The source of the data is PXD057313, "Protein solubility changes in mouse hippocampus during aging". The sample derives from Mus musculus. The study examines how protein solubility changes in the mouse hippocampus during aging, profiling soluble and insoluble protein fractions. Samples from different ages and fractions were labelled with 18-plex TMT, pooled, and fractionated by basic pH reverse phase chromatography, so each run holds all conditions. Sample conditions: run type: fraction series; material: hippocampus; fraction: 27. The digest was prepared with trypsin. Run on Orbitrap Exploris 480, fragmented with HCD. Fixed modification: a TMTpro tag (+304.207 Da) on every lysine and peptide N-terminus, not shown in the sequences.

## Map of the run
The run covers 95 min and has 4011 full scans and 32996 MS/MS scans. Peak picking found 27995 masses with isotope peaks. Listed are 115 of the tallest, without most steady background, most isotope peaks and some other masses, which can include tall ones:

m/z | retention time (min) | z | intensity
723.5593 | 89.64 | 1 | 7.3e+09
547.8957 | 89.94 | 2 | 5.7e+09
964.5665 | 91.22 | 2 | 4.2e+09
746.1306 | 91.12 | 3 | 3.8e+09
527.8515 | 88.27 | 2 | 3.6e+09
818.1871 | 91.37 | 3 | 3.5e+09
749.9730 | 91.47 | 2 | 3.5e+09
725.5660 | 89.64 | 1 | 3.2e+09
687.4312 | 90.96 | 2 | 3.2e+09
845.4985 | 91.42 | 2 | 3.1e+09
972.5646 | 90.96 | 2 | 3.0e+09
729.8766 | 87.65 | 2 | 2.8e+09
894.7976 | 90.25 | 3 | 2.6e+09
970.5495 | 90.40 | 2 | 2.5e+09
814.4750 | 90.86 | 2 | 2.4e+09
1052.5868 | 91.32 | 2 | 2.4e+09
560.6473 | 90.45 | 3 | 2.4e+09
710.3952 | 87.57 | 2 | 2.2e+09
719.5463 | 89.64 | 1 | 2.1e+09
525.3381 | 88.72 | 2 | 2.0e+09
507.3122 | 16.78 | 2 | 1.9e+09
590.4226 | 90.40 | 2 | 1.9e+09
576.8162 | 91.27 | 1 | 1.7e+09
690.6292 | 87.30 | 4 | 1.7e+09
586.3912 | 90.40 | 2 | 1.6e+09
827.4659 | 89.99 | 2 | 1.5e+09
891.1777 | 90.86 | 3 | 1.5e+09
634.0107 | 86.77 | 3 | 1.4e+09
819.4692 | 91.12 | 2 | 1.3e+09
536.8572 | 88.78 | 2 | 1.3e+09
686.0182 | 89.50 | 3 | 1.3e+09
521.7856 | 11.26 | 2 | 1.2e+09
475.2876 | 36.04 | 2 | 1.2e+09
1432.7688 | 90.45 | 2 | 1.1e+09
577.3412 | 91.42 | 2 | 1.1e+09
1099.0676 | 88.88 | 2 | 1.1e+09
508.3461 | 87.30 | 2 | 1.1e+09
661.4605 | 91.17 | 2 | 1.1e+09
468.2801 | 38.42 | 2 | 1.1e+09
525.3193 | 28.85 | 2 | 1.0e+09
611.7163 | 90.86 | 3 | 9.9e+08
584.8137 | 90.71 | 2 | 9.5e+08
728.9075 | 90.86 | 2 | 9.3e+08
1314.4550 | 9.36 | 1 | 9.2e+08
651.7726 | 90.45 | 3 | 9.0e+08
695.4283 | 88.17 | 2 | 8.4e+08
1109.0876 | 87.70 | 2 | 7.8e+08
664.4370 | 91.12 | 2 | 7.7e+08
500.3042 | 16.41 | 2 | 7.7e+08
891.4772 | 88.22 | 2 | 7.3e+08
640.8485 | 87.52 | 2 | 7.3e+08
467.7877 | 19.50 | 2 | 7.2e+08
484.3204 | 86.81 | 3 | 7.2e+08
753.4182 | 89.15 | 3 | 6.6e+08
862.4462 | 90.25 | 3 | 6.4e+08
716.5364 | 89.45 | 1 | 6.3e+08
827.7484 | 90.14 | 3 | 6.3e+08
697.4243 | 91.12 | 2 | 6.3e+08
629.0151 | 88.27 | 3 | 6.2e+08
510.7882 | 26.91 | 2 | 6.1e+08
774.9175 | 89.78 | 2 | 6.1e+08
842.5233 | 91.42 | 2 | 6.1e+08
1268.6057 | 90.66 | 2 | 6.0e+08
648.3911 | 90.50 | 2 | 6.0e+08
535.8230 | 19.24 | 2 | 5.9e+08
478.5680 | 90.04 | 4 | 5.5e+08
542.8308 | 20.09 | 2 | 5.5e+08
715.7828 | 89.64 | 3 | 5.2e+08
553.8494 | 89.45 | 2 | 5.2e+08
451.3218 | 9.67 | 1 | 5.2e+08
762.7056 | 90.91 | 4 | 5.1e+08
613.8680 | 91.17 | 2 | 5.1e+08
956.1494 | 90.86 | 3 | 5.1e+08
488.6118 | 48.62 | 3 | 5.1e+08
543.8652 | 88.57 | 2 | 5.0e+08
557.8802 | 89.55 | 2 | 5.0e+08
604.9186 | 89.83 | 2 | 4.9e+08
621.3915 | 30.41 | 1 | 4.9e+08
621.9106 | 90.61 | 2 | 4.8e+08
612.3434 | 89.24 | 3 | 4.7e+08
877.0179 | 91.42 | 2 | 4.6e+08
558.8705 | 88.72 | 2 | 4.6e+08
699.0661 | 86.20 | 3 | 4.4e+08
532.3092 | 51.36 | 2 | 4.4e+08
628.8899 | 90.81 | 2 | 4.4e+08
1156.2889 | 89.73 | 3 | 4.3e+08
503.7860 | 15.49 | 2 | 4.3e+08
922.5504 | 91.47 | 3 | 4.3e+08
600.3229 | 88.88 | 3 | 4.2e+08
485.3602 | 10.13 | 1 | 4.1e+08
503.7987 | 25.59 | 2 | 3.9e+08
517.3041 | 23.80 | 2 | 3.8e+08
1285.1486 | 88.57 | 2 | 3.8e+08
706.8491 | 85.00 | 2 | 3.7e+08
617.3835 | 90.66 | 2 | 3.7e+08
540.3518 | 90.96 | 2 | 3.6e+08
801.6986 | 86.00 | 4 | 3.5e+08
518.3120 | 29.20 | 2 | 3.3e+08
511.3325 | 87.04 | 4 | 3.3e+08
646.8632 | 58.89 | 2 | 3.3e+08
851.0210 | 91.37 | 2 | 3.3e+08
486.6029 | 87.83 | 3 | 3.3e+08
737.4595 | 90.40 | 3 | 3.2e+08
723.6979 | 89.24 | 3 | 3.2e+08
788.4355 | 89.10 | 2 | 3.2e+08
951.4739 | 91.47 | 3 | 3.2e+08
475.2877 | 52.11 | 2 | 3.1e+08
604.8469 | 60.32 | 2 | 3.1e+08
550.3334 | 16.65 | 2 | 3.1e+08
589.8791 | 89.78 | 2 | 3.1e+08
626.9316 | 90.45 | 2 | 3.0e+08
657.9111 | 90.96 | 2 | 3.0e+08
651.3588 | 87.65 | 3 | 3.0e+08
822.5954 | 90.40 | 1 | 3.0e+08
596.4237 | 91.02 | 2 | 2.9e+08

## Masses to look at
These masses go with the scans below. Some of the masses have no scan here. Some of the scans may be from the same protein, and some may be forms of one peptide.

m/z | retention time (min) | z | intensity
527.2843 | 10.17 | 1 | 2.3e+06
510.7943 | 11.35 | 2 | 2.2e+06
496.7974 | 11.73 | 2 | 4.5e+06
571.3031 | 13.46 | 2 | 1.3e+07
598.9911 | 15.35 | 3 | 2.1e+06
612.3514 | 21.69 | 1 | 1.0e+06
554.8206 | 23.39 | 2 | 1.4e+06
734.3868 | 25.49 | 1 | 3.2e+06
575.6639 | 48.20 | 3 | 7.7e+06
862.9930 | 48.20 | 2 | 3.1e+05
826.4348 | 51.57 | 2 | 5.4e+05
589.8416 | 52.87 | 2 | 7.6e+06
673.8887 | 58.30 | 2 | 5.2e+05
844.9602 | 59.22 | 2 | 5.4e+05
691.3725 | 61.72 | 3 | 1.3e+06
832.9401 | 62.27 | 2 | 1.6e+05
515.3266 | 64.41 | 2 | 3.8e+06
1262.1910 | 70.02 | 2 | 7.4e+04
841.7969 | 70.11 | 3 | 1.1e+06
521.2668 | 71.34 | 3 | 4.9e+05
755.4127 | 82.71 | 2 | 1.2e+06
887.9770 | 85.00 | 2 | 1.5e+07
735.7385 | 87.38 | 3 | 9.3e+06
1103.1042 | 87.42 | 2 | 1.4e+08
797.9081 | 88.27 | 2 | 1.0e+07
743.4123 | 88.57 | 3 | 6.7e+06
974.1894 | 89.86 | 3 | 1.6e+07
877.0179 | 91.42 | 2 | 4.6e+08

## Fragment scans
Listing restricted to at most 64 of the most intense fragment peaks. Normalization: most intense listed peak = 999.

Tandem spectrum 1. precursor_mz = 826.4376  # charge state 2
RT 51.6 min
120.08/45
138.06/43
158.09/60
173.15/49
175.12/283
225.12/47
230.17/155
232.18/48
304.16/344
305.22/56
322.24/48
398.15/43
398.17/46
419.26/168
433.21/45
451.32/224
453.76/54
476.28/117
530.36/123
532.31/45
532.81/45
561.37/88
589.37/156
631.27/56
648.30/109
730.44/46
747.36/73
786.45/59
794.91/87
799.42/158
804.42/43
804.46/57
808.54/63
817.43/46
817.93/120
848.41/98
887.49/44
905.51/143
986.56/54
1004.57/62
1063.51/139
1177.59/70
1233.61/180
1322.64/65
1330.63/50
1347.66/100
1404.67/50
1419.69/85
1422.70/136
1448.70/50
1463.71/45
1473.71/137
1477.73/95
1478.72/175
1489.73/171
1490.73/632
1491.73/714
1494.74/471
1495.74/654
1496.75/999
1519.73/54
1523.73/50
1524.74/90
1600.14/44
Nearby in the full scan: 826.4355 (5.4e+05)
Leading candidate: NGLSQTVSQEER (0.99)
From: Rho guanine nucleotide exchange factor 26 (Arhgef26, D3YYY8)
Identified fragments:
304.16	y2
175.12	y1
1233.61	y11
419.26	b1
589.37	b3
905.51	b6
1063.51	y9
817.93	precursor-NH3^2
476.28	b2
648.30	y5
848.41	y7
561.37	a3
747.36	y6
1004.57	b7
158.09	y1-NH3
786.45	b5-H2O
804.46	b5
305.22	intact tag
631.27	y5-NH3
986.56	b7-H2O
817.43	precursor-H2O^2
433.21	y3
887.49	b6-H2O

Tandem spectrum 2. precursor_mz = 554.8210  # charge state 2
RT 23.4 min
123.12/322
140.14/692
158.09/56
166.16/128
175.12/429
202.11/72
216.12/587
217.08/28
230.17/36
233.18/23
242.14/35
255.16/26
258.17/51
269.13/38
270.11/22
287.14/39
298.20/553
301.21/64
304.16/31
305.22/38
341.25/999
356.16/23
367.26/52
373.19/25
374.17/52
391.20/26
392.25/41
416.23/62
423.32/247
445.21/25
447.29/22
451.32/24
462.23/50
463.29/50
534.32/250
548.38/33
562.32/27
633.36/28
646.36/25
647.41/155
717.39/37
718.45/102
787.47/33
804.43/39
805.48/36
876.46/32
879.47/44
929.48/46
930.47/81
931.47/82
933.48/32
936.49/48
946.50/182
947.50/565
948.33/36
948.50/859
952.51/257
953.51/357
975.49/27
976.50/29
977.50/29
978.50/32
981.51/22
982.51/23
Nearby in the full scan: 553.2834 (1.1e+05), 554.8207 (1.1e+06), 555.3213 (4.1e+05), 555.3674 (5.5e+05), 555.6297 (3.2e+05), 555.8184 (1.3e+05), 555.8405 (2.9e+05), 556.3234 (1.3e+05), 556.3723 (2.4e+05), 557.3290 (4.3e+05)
Leading candidate: SAAIASER (0.99)
From: Short transient receptor potential channel 4 (Trpc4, Q9QUQ5)
Identified fragments:
175.12	y1
534.32	b3
647.41	b4
718.45	b5
158.09	y1-NH3
374.17	y3-NH3
463.29	b2
462.23	y4
392.25	b1
287.14	y2-NH3
305.22	intact tag
717.39	y7
805.48	b6
787.47	b6-H2O
304.16	y2
391.20	y3
445.21	y4-NH3
646.36	y6
373.19	y3-H2O

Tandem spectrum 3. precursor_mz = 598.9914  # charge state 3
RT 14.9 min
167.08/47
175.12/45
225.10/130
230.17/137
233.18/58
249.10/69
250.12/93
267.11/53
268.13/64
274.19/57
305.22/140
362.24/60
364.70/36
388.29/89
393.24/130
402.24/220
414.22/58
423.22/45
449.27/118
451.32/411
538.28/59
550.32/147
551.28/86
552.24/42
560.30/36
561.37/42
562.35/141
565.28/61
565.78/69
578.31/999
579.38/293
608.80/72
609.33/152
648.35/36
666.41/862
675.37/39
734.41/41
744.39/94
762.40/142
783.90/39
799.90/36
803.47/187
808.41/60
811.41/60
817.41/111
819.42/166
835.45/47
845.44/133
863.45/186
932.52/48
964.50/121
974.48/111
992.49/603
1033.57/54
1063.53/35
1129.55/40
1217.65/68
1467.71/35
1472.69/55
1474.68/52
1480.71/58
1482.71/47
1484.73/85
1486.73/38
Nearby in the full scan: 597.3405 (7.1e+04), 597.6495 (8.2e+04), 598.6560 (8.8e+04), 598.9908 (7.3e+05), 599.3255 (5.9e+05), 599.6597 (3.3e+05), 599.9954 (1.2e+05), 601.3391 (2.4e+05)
Leading candidate: GSEPSTEHSQK (0.99)
From: Ankyrin-2 (Ank2, Q8C8R3)
Identified fragments:
578.31	b3
666.41	y3
992.49	b7
451.32	y1
579.38	y2
402.24	y4^2
803.47	y4
863.45	b6
609.33	y8^2
550.32	a3
762.40	b5
562.35	y2-NH3
305.22	intact tag
845.44	b6-H2O
225.10	HS internal
393.24	y4-H2O^2
964.50	a7
449.27	b2
974.48	b7-H2O
744.39	b5-H2O
608.80	b9^2
249.10	EH-H2O internal
565.78	b8^2 M+1
1217.65	y8
565.28	b8^2
362.24	b1
1033.57	y6
267.11	EH internal
932.52	y5
835.45	a6
561.37	y2-H2O
552.24	PSTEH internal
734.41	a5
1129.55	b8
675.37	b4
560.30	b3-H2O

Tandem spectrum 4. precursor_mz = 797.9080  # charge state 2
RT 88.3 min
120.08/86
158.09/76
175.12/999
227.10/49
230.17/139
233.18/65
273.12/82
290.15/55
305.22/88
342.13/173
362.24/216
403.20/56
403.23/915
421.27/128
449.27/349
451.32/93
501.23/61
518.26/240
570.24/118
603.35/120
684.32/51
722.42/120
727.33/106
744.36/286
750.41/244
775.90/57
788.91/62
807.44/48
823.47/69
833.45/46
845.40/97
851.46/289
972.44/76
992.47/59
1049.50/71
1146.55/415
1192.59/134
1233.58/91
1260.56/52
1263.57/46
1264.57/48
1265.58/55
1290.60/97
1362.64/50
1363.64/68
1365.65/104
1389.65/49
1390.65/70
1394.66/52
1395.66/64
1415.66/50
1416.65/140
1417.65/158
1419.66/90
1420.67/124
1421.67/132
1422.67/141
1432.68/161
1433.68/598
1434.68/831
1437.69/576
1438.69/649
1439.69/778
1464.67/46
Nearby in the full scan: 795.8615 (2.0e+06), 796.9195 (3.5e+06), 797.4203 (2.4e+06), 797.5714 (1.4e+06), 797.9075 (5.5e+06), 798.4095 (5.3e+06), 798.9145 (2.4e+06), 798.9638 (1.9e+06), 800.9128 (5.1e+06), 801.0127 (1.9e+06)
Leading candidate: GSPGFTPEDLDR (0.99)
From: Breast cancer anti-estrogen resistance protein 1 (Bcar1, Q61140)
Identified fragments:
175.12	y1
403.23	y3
1146.55	y10
449.27	b2
851.46	b6
744.36	y6
750.41	b5
518.26	y4
362.24	b1
342.13	PED internal
1192.59	b9
421.27	a2
722.42	a5
603.35	b4
570.24	PEDLD internal
727.33	y6-NH3
845.40	y7
1233.58	y11
305.22	intact tag
120.08	Imm-F
273.12	y2-NH3
158.09	y1-NH3
1049.50	y9
823.47	a6
788.91	precursor-H2O^2
501.23	y4-NH3
992.47	y8
403.20	PGFT internal
290.15	y2
227.10	PE internal
833.45	b6-H2O

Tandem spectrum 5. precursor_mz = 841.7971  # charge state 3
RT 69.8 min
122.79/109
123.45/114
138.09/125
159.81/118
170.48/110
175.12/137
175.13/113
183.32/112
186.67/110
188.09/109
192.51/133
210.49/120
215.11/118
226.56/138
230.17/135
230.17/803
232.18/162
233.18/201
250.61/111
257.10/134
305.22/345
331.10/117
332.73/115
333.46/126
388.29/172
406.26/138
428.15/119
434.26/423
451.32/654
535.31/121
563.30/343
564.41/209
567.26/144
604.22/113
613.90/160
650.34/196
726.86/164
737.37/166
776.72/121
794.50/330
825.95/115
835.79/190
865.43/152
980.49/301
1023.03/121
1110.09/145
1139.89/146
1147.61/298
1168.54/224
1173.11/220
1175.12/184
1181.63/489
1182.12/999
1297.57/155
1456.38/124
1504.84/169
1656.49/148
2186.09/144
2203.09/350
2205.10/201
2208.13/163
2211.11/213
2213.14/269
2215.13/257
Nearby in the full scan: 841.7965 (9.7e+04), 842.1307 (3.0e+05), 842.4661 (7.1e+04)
Leading candidate: EESSQSSEEKTELK (0.99)
From: Ankyrin-2 (Ank2, Q8C8R3)
Identified fragments:
451.32	y1
434.26	b1
305.22	intact tag
563.30	b2
794.50	y4
980.49	b12^2
1168.54	b8
564.41	y2
650.34	b3
835.79	precursor-H2O^3
737.37	b4
613.90	y5^2
1297.57	b9
865.43	b5
406.26	a1
535.31	a2

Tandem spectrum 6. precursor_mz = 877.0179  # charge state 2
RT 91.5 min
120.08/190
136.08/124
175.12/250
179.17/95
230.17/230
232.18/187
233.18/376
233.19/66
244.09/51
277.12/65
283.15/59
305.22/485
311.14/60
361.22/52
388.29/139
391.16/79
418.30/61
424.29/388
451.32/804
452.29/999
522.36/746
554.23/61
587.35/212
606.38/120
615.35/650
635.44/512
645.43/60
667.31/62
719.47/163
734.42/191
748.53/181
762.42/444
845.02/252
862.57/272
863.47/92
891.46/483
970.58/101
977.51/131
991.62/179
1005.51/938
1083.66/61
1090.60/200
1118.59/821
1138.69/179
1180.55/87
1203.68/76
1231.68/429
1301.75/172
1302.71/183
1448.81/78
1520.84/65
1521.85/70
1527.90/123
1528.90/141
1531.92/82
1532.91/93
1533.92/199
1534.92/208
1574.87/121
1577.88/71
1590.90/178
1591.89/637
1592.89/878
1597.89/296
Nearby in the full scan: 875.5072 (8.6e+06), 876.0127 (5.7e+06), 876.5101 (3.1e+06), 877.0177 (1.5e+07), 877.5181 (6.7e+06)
Leading candidate: FYFENLLAK (0.99)
From: Calcium/calmodulin-dependent protein kinase type II subunit beta (Camk2b, P28652)
Identified fragments:
452.29	b1
1005.51	b5
1118.59	b6
451.32	y1
522.36	y2
615.35	b2
635.44	y3
305.22	intact tag
891.46	b4
762.42	b3
1231.68	b7
424.29	a1
862.57	y5
587.35	a2
1090.60	a6
734.42	a3
120.08	Imm-F
1302.71	b8
748.53	y4
991.62	y6
1138.69	y7
1301.75	y8
977.51	a5
136.08	Imm-Y
863.47	a4
391.16	FEN internal
1203.68	a7
277.12	FE internal
554.23	YFEN internal
311.14	YF internal
283.15	YF-CO internal
244.09	EN internal

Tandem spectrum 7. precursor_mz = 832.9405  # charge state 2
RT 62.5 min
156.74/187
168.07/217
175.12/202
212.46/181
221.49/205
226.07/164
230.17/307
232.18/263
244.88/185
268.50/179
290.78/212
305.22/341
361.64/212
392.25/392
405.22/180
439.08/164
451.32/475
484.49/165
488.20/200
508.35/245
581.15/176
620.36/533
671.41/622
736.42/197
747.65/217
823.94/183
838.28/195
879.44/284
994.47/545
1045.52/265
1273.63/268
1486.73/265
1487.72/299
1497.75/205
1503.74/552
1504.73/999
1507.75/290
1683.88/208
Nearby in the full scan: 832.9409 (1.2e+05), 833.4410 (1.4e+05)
Leading candidate: SVEGSDDYGK (0.99)
From: Cyclin-dependent kinase 12 (Cdk12, Q14AX6)
Identified fragments:
671.41	y3
994.47	b7
620.36	b3
451.32	y1
392.25	b1
305.22	intact tag
879.44	b6
1273.63	y9
1045.52	y7
508.35	y2
823.94	precursor-H2O^2

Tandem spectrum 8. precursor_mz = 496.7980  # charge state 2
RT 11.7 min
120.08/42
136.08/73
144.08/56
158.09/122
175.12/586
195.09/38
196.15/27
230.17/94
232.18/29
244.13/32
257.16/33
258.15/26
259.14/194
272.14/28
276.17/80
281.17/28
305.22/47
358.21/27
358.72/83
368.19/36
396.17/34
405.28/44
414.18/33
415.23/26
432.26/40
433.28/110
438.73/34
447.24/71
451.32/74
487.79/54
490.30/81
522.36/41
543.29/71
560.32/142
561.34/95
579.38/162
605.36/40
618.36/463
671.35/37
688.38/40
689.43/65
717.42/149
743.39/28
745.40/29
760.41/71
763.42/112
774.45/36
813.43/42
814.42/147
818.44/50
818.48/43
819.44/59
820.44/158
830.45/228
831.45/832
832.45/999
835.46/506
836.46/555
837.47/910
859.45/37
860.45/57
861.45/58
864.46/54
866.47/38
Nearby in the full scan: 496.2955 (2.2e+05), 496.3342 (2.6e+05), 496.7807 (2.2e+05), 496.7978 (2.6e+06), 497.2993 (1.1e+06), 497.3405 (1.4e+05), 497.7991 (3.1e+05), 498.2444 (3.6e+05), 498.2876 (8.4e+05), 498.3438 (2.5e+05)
Leading candidate: QGAGVTR (0.99)
From: Ankyrin-2 (Ank2, Q8C8R3)
Identified fragments:
175.12	y1
618.36	b4
259.14	y2-NH3
717.42	b5
560.32	y6
158.09	y1-NH3
433.28	b1
561.34	b3
490.30	b2
276.17	y2
543.29	y6-NH3
689.43	a5
487.79	precursor-H2O^2
305.22	intact tag
405.28	a1
818.48	b6
432.26	y4
358.21	y3-NH3
415.23	y4-NH3
258.15	GVT internal

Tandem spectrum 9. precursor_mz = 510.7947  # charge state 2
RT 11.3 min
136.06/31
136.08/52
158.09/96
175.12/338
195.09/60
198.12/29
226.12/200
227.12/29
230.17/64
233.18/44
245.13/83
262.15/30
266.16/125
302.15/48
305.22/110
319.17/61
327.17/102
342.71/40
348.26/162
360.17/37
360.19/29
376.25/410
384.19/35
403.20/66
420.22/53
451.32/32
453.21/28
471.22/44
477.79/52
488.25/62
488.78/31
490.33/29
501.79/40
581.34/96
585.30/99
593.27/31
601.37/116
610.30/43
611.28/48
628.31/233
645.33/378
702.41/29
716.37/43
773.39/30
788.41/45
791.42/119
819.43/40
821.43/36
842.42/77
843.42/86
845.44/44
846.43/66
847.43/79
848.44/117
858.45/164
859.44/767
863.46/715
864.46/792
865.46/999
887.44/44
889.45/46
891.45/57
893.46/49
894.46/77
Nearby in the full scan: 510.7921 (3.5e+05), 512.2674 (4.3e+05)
Leading candidate: APQTGSR (0.99)
From: Wolframin (Wfs1, P56695)
Identified fragments:
376.25	b1
645.33	y6
175.12	y1
628.31	y6-NH3
348.26	a1
601.37	b3
305.22	intact tag
327.17	PQT internal
158.09	y1-NH3
245.13	y2-NH3
403.20	y4-NH3
319.17	y3
420.22	y4
302.15	y3-NH3
471.22	PQTGS internal
501.79	precursor-H2O^2
384.19	PQTG internal
262.15	y2
702.41	b4

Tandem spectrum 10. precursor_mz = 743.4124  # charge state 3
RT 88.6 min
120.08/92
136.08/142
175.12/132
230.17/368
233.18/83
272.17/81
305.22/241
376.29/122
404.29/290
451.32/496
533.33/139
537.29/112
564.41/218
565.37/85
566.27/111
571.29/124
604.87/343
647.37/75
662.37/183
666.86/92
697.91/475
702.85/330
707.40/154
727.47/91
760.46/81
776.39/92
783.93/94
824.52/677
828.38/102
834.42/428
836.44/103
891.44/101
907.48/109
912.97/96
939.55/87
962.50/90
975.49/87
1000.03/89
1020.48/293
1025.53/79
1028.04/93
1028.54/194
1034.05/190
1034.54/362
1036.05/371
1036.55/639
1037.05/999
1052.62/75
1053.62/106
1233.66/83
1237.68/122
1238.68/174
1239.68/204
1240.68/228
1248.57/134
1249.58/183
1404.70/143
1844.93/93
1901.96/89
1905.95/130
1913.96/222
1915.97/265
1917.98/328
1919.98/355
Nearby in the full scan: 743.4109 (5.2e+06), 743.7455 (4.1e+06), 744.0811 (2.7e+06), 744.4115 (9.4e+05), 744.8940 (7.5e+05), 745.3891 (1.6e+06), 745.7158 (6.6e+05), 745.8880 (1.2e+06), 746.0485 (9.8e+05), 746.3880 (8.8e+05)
Leading candidate: VEEGDGEIRDPYLK (0.99)
From: Adenylate cyclase type 2 (Adcy2, Q80TL1)
Identified fragments:
824.52	y4
451.32	y1
697.91	y9^2
834.42	b5
604.87	y7^2
702.85	b10^2
1020.48	b7
404.29	b1
305.22	intact tag
564.41	y2
662.37	b3
1404.70	b10
136.08	Imm-Y
533.33	b2
376.29	a1
891.44	b6
912.97	y13^2
783.93	y11^2
727.47	y3
939.55	y5

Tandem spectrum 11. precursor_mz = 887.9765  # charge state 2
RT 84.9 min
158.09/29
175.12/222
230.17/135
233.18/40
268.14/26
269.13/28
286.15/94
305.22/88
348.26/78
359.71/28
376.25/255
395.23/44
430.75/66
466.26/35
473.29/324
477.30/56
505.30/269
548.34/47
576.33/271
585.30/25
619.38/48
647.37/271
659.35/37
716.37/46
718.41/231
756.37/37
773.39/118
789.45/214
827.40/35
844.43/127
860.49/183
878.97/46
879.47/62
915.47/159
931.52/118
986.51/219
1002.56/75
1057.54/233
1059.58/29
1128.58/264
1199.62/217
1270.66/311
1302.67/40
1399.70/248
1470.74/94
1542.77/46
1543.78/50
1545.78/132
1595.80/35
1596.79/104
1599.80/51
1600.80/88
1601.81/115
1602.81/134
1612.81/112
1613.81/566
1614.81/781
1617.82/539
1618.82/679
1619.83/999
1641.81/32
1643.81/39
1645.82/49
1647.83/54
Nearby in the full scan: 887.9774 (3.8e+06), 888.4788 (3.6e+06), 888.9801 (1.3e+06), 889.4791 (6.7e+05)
Leading candidate: AEAAAAAAAGGGEGLQR (0.99)
From: Adenylate cyclase type 2 (Adcy2, Q80TL1)
Identified fragments:
473.29	y4
1270.66	y15
576.33	b3
647.37	b4
505.30	b2
1128.58	y13
376.25	b1
1399.70	y16
1057.54	y12
718.41	b5
175.12	y1
986.51	y11
1199.62	y14
789.45	b6
860.49	b7
915.47	y10
844.43	y9
773.39	y8
931.52	b8
286.15	y2-NH3
305.22	intact tag
348.26	a1
1002.56	b9
879.47	precursor-H2O^2 M+1
477.30	a2
619.38	a4
548.34	a3
716.37	y7
878.97	precursor-H2O^2
1302.67	b13
756.37	y8-NH3
659.35	y6
827.40	y9-NH3
1059.58	b10
158.09	y1-NH3
585.30	y5-NH3

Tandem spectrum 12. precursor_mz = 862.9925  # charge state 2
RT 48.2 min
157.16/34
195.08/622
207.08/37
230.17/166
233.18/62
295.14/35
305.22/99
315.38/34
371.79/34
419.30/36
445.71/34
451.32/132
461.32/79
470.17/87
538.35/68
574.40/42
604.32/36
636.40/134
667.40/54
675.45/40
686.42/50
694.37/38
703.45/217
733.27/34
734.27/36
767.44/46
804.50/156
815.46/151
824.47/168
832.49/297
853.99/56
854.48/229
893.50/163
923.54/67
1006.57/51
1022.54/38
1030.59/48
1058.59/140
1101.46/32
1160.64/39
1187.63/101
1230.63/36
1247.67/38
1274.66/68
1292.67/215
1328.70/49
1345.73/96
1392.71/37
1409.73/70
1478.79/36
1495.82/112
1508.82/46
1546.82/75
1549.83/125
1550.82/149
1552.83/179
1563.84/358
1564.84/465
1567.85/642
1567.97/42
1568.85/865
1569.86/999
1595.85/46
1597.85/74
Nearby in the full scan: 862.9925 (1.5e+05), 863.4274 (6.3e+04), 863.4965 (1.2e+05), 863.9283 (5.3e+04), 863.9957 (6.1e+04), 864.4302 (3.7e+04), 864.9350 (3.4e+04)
Leading candidate: RLEEPEESK (0.99)
From: Eukaryotic translation initiation factor 3 subunit J-A (Eif3j1, Q3UGC7) (or a close relative)
Identified fragments:
832.49	b4
854.48	precursor-NH3^2
703.45	b3
893.50	y5
804.50	a4
815.46	b4-NH3
1058.59	b6
451.32	y1
1187.63	b7
305.22	intact tag
461.32	b1
538.35	y2
1274.66	b8
853.99	precursor-H2O^2
667.40	y3
686.42	b3-NH3
1030.59	a6
574.40	b2
675.45	a3
1022.54	y6

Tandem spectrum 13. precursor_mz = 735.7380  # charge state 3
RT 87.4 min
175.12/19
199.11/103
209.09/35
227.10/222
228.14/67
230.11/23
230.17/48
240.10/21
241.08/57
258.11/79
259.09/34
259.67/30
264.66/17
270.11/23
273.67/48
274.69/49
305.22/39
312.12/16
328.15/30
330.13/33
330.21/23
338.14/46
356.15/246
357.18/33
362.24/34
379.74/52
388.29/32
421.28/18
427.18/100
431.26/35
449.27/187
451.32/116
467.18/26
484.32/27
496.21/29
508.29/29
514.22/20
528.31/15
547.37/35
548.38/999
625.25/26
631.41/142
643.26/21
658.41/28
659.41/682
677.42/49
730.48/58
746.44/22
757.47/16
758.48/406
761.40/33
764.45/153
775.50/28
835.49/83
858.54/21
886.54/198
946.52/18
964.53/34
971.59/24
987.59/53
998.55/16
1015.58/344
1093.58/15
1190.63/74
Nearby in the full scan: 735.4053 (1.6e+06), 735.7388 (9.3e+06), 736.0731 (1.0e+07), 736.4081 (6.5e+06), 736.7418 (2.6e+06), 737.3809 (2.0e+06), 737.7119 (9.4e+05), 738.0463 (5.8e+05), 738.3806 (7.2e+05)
Leading candidate: GSPIVQEPEEASEPK (0.99)
From: Ankyrin-2 (Ank2, Q8C8R3)
Identified fragments:
548.38	y2
659.41	b4
758.48	b5
1015.58	b7
356.15	EPE internal
227.10	EP internal
886.54	b6
449.27	b2
764.45	y4
631.41	a4
451.32	y1
199.11	EP-CO internal
427.18	PEEA internal
835.49	y5
258.11	QE internal
1190.63	y8
228.14	VQ internal
730.48	a5
241.08	EE-H2O internal
987.59	a7
677.42	y3
274.69	y2^2
338.14	EPE-H2O internal
305.22	intact tag
431.26	b2-H2O
209.09	EP-H2O internal
259.09	EE internal
362.24	b1
964.53	y6
357.18	VQE internal
330.13	EEA internal
230.11	QE-CO internal
330.21	y3-H2O^2
746.44	y4-H2O
858.54	a6
240.10	QE-H2O internal
643.26	PEEASE internal
514.22	PEEAS internal
946.52	y6-H2O
421.28	a2
998.55	b7-NH3
312.12	EEA-H2O internal
528.31	b3-H2O
1093.58	y7

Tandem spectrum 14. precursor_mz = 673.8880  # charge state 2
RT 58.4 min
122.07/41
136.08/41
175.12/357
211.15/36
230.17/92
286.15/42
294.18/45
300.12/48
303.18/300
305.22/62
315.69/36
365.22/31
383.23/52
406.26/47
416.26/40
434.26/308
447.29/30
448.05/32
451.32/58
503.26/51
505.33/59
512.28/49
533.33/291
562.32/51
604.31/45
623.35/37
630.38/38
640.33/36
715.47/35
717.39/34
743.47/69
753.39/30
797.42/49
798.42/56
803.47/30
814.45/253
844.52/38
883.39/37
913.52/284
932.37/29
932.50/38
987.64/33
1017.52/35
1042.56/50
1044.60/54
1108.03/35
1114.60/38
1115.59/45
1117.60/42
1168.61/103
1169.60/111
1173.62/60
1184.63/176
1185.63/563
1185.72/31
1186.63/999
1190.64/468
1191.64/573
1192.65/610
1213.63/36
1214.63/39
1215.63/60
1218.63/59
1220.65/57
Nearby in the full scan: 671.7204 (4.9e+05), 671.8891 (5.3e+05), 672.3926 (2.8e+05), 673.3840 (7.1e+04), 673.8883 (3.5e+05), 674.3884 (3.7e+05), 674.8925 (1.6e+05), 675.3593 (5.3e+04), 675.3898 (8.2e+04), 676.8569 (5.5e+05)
Leading candidate: EVPLTAEQR (0.99)
From: Tenascin XB (Tnxb, A0A5F8MPH8)
Identified fragments:
175.12	y1
434.26	b1
303.18	y2
533.33	b2
913.52	y8
814.45	y7
743.47	b4
305.22	intact tag
505.33	a2
1044.60	b7
383.23	PLTA internal
503.26	y4
512.28	PLTAE internal
797.42	y7-NH3
406.26	a1
604.31	y5
286.15	y2-NH3
630.38	b3
844.52	b5
640.33	PLTAEQ internal
715.47	a4
717.39	y6

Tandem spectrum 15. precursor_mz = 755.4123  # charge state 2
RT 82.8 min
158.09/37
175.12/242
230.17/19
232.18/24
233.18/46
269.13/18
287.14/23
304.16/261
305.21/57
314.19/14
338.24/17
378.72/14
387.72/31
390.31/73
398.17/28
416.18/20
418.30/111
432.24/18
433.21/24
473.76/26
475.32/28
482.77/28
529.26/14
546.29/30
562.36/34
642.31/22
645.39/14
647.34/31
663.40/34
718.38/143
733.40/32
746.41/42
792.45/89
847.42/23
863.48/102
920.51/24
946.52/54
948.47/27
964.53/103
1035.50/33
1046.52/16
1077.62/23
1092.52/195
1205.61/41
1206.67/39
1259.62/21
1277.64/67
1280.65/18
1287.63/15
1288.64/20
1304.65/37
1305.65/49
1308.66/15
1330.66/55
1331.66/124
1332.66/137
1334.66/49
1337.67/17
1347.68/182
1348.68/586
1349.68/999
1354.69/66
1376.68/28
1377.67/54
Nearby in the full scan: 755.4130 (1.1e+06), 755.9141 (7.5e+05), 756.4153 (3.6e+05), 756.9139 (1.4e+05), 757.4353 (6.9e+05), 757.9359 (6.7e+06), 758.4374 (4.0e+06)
Leading candidate: LGSTEATIEER (0.99)
From: WD repeat-containing protein 43 (Wdr43, Q6ZQL4)
Identified fragments:
304.16	y2
175.12	y1
1092.52	y10
718.38	y6
418.30	b1
964.53	b7
863.48	b6
792.45	b5
390.31	a1
305.21	intact tag
946.52	b7-H2O
746.41	precursor-H2O^2
158.09	y1-NH3
562.36	b3
663.40	b4
1035.50	y9
647.34	y5
546.29	y4
475.32	b2
948.47	y8
433.21	y3
847.42	y7
1077.62	b8
287.14	y2-NH3
416.18	y3-NH3
529.26	y4-NH3
645.39	b4-H2O

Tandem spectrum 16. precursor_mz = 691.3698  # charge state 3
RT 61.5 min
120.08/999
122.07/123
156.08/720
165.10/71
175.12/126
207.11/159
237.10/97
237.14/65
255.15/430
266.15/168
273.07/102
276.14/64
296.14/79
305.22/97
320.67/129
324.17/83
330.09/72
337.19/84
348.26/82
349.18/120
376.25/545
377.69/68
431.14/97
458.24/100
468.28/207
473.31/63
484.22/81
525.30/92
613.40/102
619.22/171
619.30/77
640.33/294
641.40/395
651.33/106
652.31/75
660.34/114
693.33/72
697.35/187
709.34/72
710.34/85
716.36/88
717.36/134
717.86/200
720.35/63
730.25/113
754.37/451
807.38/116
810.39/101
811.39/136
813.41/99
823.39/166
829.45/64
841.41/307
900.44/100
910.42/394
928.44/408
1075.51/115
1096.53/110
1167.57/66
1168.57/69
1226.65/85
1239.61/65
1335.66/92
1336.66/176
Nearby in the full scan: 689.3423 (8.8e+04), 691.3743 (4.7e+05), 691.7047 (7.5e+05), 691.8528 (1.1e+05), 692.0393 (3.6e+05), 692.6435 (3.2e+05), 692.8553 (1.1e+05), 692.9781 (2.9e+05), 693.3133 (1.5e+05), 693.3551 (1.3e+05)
Leading candidate: APPAPPAAGEVTGGHPGER (0.99)
From: Inner nuclear membrane protein Man1 (Lemd3, Q9WU40)
Identified fragments:
376.25	b1
641.40	b4
175.12	y1
613.40	a4
810.39	y8
458.24	y4
305.22	intact tag
716.36	y15^2
348.26	a1
709.34	y7
473.31	b2

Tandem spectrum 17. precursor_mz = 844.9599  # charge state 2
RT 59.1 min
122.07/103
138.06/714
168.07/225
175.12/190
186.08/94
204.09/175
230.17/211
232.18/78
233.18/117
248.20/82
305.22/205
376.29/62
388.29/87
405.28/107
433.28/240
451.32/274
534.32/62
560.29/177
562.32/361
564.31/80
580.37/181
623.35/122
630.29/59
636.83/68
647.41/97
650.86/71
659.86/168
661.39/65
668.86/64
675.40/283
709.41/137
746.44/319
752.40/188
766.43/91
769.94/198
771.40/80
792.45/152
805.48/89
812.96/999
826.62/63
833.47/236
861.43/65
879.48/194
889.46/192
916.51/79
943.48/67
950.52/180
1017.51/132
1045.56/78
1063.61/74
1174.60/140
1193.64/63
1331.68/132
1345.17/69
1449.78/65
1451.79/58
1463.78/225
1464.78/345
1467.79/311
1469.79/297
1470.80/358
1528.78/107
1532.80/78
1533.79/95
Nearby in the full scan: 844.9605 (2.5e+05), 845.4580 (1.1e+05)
Leading candidate: QELASM[Oxidation]EEK (0.99)
From: Transmembrane and coiled-coil domains protein 2 (Tmcc2, Q80W04) (or a close relative)
Identified fragments:
812.96	precursor-CH4SO^2
562.32	b2
746.44	b4
675.40	b3
451.32	y1
433.28	b1
833.47	b5
305.22	intact tag
879.48	y5-CH4SO
580.37	y2
950.52	y6-CH4SO
792.45	y4-CH4SO
1174.60	b8-CH4SO
709.41	y3
405.28	a1
647.41	a3
805.48	a5
564.31	y7^2
916.51	b6-CH4SO
1045.56	b7-CH4SO
1063.61	y7-CH4SO
943.48	y5
534.32	a2

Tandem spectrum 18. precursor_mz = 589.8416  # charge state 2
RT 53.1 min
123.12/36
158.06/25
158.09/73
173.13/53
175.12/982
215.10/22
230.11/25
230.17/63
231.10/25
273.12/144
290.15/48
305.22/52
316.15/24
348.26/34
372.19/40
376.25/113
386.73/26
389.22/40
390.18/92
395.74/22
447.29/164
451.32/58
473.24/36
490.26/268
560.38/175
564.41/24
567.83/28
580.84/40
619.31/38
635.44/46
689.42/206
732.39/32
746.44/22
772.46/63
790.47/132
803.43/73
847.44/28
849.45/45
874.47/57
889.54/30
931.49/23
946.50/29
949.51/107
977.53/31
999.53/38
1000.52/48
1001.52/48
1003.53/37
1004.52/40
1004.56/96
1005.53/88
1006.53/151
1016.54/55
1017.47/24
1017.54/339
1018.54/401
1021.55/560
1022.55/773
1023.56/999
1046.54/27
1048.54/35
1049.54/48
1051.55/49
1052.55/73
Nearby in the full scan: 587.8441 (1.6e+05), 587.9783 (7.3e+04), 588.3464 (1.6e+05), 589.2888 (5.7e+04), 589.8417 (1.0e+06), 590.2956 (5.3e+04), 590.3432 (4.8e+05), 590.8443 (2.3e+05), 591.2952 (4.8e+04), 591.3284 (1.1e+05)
Leading candidate: AALETVDR (0.99)
From: Serine/threonine-protein kinase mTOR (Mtor, Q9JLN9)
Identified fragments:
175.12	y1
490.26	y4
689.42	b4
560.38	b3
447.29	b2
273.12	y2-NH3
790.47	b5
376.25	b1
1004.56	b7
803.43	y7
158.09	y1-NH3
772.46	b5-H2O
305.22	intact tag
290.15	y2
372.19	y3-NH3
389.22	y3
580.84	precursor-H2O^2
619.31	y5
473.24	y4-NH3
348.26	a1
732.39	y6
889.54	b6
316.15	TVD internal

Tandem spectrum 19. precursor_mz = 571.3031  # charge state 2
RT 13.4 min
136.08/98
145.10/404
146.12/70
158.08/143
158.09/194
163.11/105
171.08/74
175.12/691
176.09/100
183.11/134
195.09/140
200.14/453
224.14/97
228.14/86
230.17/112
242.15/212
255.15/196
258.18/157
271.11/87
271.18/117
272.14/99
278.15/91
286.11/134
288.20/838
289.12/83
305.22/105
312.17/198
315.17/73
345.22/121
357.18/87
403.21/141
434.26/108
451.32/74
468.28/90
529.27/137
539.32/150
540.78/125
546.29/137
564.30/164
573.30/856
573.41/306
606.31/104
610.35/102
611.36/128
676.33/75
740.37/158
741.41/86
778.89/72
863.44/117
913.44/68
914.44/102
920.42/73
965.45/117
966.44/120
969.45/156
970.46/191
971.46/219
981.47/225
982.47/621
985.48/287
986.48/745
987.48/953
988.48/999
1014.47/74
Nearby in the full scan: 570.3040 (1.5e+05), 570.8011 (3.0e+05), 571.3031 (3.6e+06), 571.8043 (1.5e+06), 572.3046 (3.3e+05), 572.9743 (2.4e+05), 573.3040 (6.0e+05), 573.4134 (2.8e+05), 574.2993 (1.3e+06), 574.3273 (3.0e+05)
Leading candidate: YAAENNR (0.90)
From: Adenosine kinase (Adk, P55264)
Identified fragments:
175.12	y1
158.09	y1-NH3
539.32	b2
403.21	y3
305.22	intact tag
610.35	b3
272.14	y2-NH3
136.08	Imm-Y
468.28	b1

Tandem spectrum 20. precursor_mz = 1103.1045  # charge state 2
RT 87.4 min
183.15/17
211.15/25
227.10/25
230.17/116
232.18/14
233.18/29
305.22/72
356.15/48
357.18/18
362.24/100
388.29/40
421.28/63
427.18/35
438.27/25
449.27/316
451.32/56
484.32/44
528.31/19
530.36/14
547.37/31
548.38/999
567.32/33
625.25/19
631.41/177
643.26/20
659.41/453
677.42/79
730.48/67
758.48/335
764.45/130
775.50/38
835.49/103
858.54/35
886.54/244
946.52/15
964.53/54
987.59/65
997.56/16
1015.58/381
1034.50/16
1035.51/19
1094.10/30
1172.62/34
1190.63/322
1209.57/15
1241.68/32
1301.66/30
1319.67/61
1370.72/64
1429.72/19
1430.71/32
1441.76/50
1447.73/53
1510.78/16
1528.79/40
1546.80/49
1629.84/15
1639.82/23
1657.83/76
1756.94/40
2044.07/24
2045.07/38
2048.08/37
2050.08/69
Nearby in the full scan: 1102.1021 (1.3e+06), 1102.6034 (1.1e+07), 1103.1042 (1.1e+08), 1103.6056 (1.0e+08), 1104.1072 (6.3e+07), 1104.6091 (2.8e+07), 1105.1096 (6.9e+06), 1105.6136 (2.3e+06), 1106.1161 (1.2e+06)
Same neutral mass as scan 13, at another charge and at about the same time. The peaks in common include scan 13's b7, y1, y2, y3, y4, y5, y6 and y8.
Leading candidate: GSPIVQEPEEASEPK (0.99)
From: Ankyrin-2 (Ank2, Q8C8R3)
Identified fragments:
548.38	y2
659.41	b4
1015.58	b7
758.48	b5
1190.63	y8
449.27	b2
886.54	b6
631.41	a4
764.45	y4
835.49	y5
362.24	b1
677.42	y3
1657.83	b13
305.22	intact tag
730.48	a5
987.59	a7
1370.72	b10
421.28	a2
1319.67	y9
451.32	y1
964.53	y6
1447.73	y10
1441.76	b11
1546.80	y11
356.15	EPE internal
1756.94	y13
1528.79	b12
858.54	a6
427.18	PEEA internal
1172.62	y8-H2O
567.32	PIVQE internal
1241.68	b9
1430.71	y10-NH3
1301.66	y9-H2O
1094.10	precursor-H2O^2
211.15	PI internal
227.10	EP internal
438.27	PIVQ internal
1639.82	b13-H2O
643.26	PEEASE internal
528.31	b3-H2O
1429.72	y10-H2O
357.18	VQE internal
183.15	PI-CO internal
997.56	b7-H2O
1510.78	b12-H2O
1629.84	a13
946.52	y6-H2O
530.36	y2-H2O

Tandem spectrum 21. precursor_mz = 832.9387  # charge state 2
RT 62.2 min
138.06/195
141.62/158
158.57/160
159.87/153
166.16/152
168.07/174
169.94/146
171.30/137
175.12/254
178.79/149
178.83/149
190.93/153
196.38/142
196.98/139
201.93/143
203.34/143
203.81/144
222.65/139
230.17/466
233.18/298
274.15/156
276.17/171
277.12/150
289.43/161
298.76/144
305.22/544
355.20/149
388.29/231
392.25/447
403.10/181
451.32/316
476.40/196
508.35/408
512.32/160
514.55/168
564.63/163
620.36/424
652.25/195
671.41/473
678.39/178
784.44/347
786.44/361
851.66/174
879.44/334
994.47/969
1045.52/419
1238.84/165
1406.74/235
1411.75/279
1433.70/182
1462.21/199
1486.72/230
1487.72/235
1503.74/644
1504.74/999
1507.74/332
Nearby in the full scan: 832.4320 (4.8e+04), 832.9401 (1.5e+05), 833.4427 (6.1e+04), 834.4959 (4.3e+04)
The same precursor as scan 7 and at about the same time. The peaks in common include scan 7's b1, b3, b6, b7, y1, y2, y3 and y7.
Leading candidate: SVEGSDDYGK (0.99)
From: Cyclin-dependent kinase 12 (Cdk12, Q14AX6)
Identified fragments:
994.47	b7
305.22	intact tag
671.41	y3
392.25	b1
620.36	b3
1045.52	y7
508.35	y2
786.44	y4
879.44	b6
451.32	y1

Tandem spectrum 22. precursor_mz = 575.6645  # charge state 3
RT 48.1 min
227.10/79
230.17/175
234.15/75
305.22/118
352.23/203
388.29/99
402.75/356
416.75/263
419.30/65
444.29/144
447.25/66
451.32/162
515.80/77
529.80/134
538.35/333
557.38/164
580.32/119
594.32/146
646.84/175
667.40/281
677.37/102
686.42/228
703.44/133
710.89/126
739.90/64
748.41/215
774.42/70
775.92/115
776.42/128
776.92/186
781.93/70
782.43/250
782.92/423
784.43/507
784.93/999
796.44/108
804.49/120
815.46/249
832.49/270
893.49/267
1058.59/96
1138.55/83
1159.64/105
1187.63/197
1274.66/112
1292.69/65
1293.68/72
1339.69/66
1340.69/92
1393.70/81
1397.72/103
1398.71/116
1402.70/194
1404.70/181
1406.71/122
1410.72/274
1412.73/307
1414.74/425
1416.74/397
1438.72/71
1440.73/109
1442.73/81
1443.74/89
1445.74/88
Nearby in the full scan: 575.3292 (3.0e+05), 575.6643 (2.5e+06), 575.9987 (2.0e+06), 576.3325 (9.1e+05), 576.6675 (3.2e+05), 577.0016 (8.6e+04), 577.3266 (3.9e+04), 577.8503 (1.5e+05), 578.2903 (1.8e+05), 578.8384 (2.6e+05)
Same neutral mass as scan 12, in a different charge state and at about the same time. Shared peaks include that scan's b4, b6, b7, b8, y1, y2, y3 and y5.
Leading candidate: RLEEPEESK (0.99)
From: Eukaryotic translation initiation factor 3 subunit J-A (Eif3j1, Q3UGC7) (or a close relative)
Identified fragments:
538.35	y2
667.40	y3
832.49	b4
893.49	y5
416.75	b4^2
815.46	b4-NH3
686.42	b3-NH3
352.23	b3^2
1187.63	b7
557.38	b2-NH3
451.32	y1
594.32	b7^2
529.80	b6^2
703.44	b3
804.49	a4
305.22	intact tag
1274.66	b8
796.44	y4
1159.64	a7
1058.59	b6
447.25	y5^2

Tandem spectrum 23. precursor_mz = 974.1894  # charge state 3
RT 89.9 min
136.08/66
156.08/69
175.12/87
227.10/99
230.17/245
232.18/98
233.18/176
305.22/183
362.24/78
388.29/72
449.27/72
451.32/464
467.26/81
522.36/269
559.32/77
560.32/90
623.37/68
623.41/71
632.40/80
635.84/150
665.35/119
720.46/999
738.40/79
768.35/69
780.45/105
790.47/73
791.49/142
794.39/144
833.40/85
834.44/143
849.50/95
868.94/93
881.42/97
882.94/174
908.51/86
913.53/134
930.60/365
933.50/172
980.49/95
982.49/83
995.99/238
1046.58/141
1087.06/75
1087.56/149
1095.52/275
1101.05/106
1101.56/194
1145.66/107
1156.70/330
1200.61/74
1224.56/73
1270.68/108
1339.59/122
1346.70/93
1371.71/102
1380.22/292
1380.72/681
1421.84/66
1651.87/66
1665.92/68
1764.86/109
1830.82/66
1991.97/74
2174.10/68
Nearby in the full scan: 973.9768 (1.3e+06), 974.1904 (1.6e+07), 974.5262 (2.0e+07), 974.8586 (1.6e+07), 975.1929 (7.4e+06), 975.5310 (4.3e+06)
Leading candidate: GSSEESVDEDRGLVPEPLPTAK (0.99)
From: Ankyrin-2 (Ank2, Q8C8R3)
Identified fragments:
720.46	y4
451.32	y1
930.60	y6
1156.70	y8
1095.52	b8
522.36	y2
995.99	b16^2
1101.56	b18^2 M+1
305.22	intact tag
882.94	b14^2
794.39	b5
791.49	y12^2
913.53	y14^2
1339.59	b10
665.35	b4
1764.86	b14
1101.05	b18^2
227.10	PE internal
881.42	b6
980.49	b7
833.40	b13^2
362.24	b1
1224.56	b9
449.27	b2
623.41	y3
768.35	b12-NH3^2

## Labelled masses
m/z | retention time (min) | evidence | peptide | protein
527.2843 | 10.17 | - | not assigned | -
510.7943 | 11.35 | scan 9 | APQTGSR | Wfs1
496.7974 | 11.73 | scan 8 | QGAGVTR | Ank2
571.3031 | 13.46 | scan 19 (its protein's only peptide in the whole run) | YAAENNR | Adk (rests on one peptide)
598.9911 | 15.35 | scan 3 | GSEPSTEHSQK | Ank2
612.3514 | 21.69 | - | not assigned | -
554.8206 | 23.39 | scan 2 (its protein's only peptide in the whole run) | SAAIASER | Trpc4 (rests on one peptide)
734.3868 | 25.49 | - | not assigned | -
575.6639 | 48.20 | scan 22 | RLEEPEESK | Eif3j1 (or a close relative)
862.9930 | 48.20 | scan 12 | RLEEPEESK | Eif3j1 (or a close relative)
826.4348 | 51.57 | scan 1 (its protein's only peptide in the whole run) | NGLSQTVSQEER | Arhgef26 (rests on one peptide)
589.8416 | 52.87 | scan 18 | AALETVDR | Mtor
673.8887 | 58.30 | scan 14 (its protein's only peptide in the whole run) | EVPLTAEQR | Tnxb (rests on one peptide)
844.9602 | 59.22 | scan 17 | QELASM[Oxidation]EEK | Tmcc2 (or a close relative)
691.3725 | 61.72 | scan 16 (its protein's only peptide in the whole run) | APPAPPAAGEVTGGHPGER | Lemd3 (rests on one peptide)
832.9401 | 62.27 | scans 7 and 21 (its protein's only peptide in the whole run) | SVEGSDDYGK | Cdk12 (rests on one peptide)
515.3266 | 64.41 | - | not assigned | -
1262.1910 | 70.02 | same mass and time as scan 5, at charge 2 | EESSQSSEEKTELK | Ank2
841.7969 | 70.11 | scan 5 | EESSQSSEEKTELK | Ank2
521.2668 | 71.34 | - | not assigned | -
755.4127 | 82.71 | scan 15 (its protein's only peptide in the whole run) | LGSTEATIEER | Wdr43 (rests on one peptide)
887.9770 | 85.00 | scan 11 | AEAAAAAAAGGGEGLQR | Adcy2
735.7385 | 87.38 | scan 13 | GSPIVQEPEEASEPK | Ank2
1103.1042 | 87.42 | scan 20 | GSPIVQEPEEASEPK | Ank2
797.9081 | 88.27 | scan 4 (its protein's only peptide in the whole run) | GSPGFTPEDLDR | Bcar1 (rests on one peptide)
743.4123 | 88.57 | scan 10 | VEEGDGEIRDPYLK | Adcy2
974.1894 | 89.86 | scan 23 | GSSEESVDEDRGLVPEPLPTAK | Ank2
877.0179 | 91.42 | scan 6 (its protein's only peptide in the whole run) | FYFENLLAK | Camk2b (rests on one peptide)

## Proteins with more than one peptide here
- Scans 3, 5, 8, 13, 20 and 23: 5 peptides of Ankyrin-2 (Ank2, Q8C8R3). These scans cover residues 1683-1696, 1698-1719, 2255-2272 and 3763-3777 of its 3898 residues.
- Scans 10 and 11: 2 peptides of Adenylate cyclase type 2 (Adcy2, Q80TL1). These scans cover residues 11-27 and 440-453 of its 1090 residues.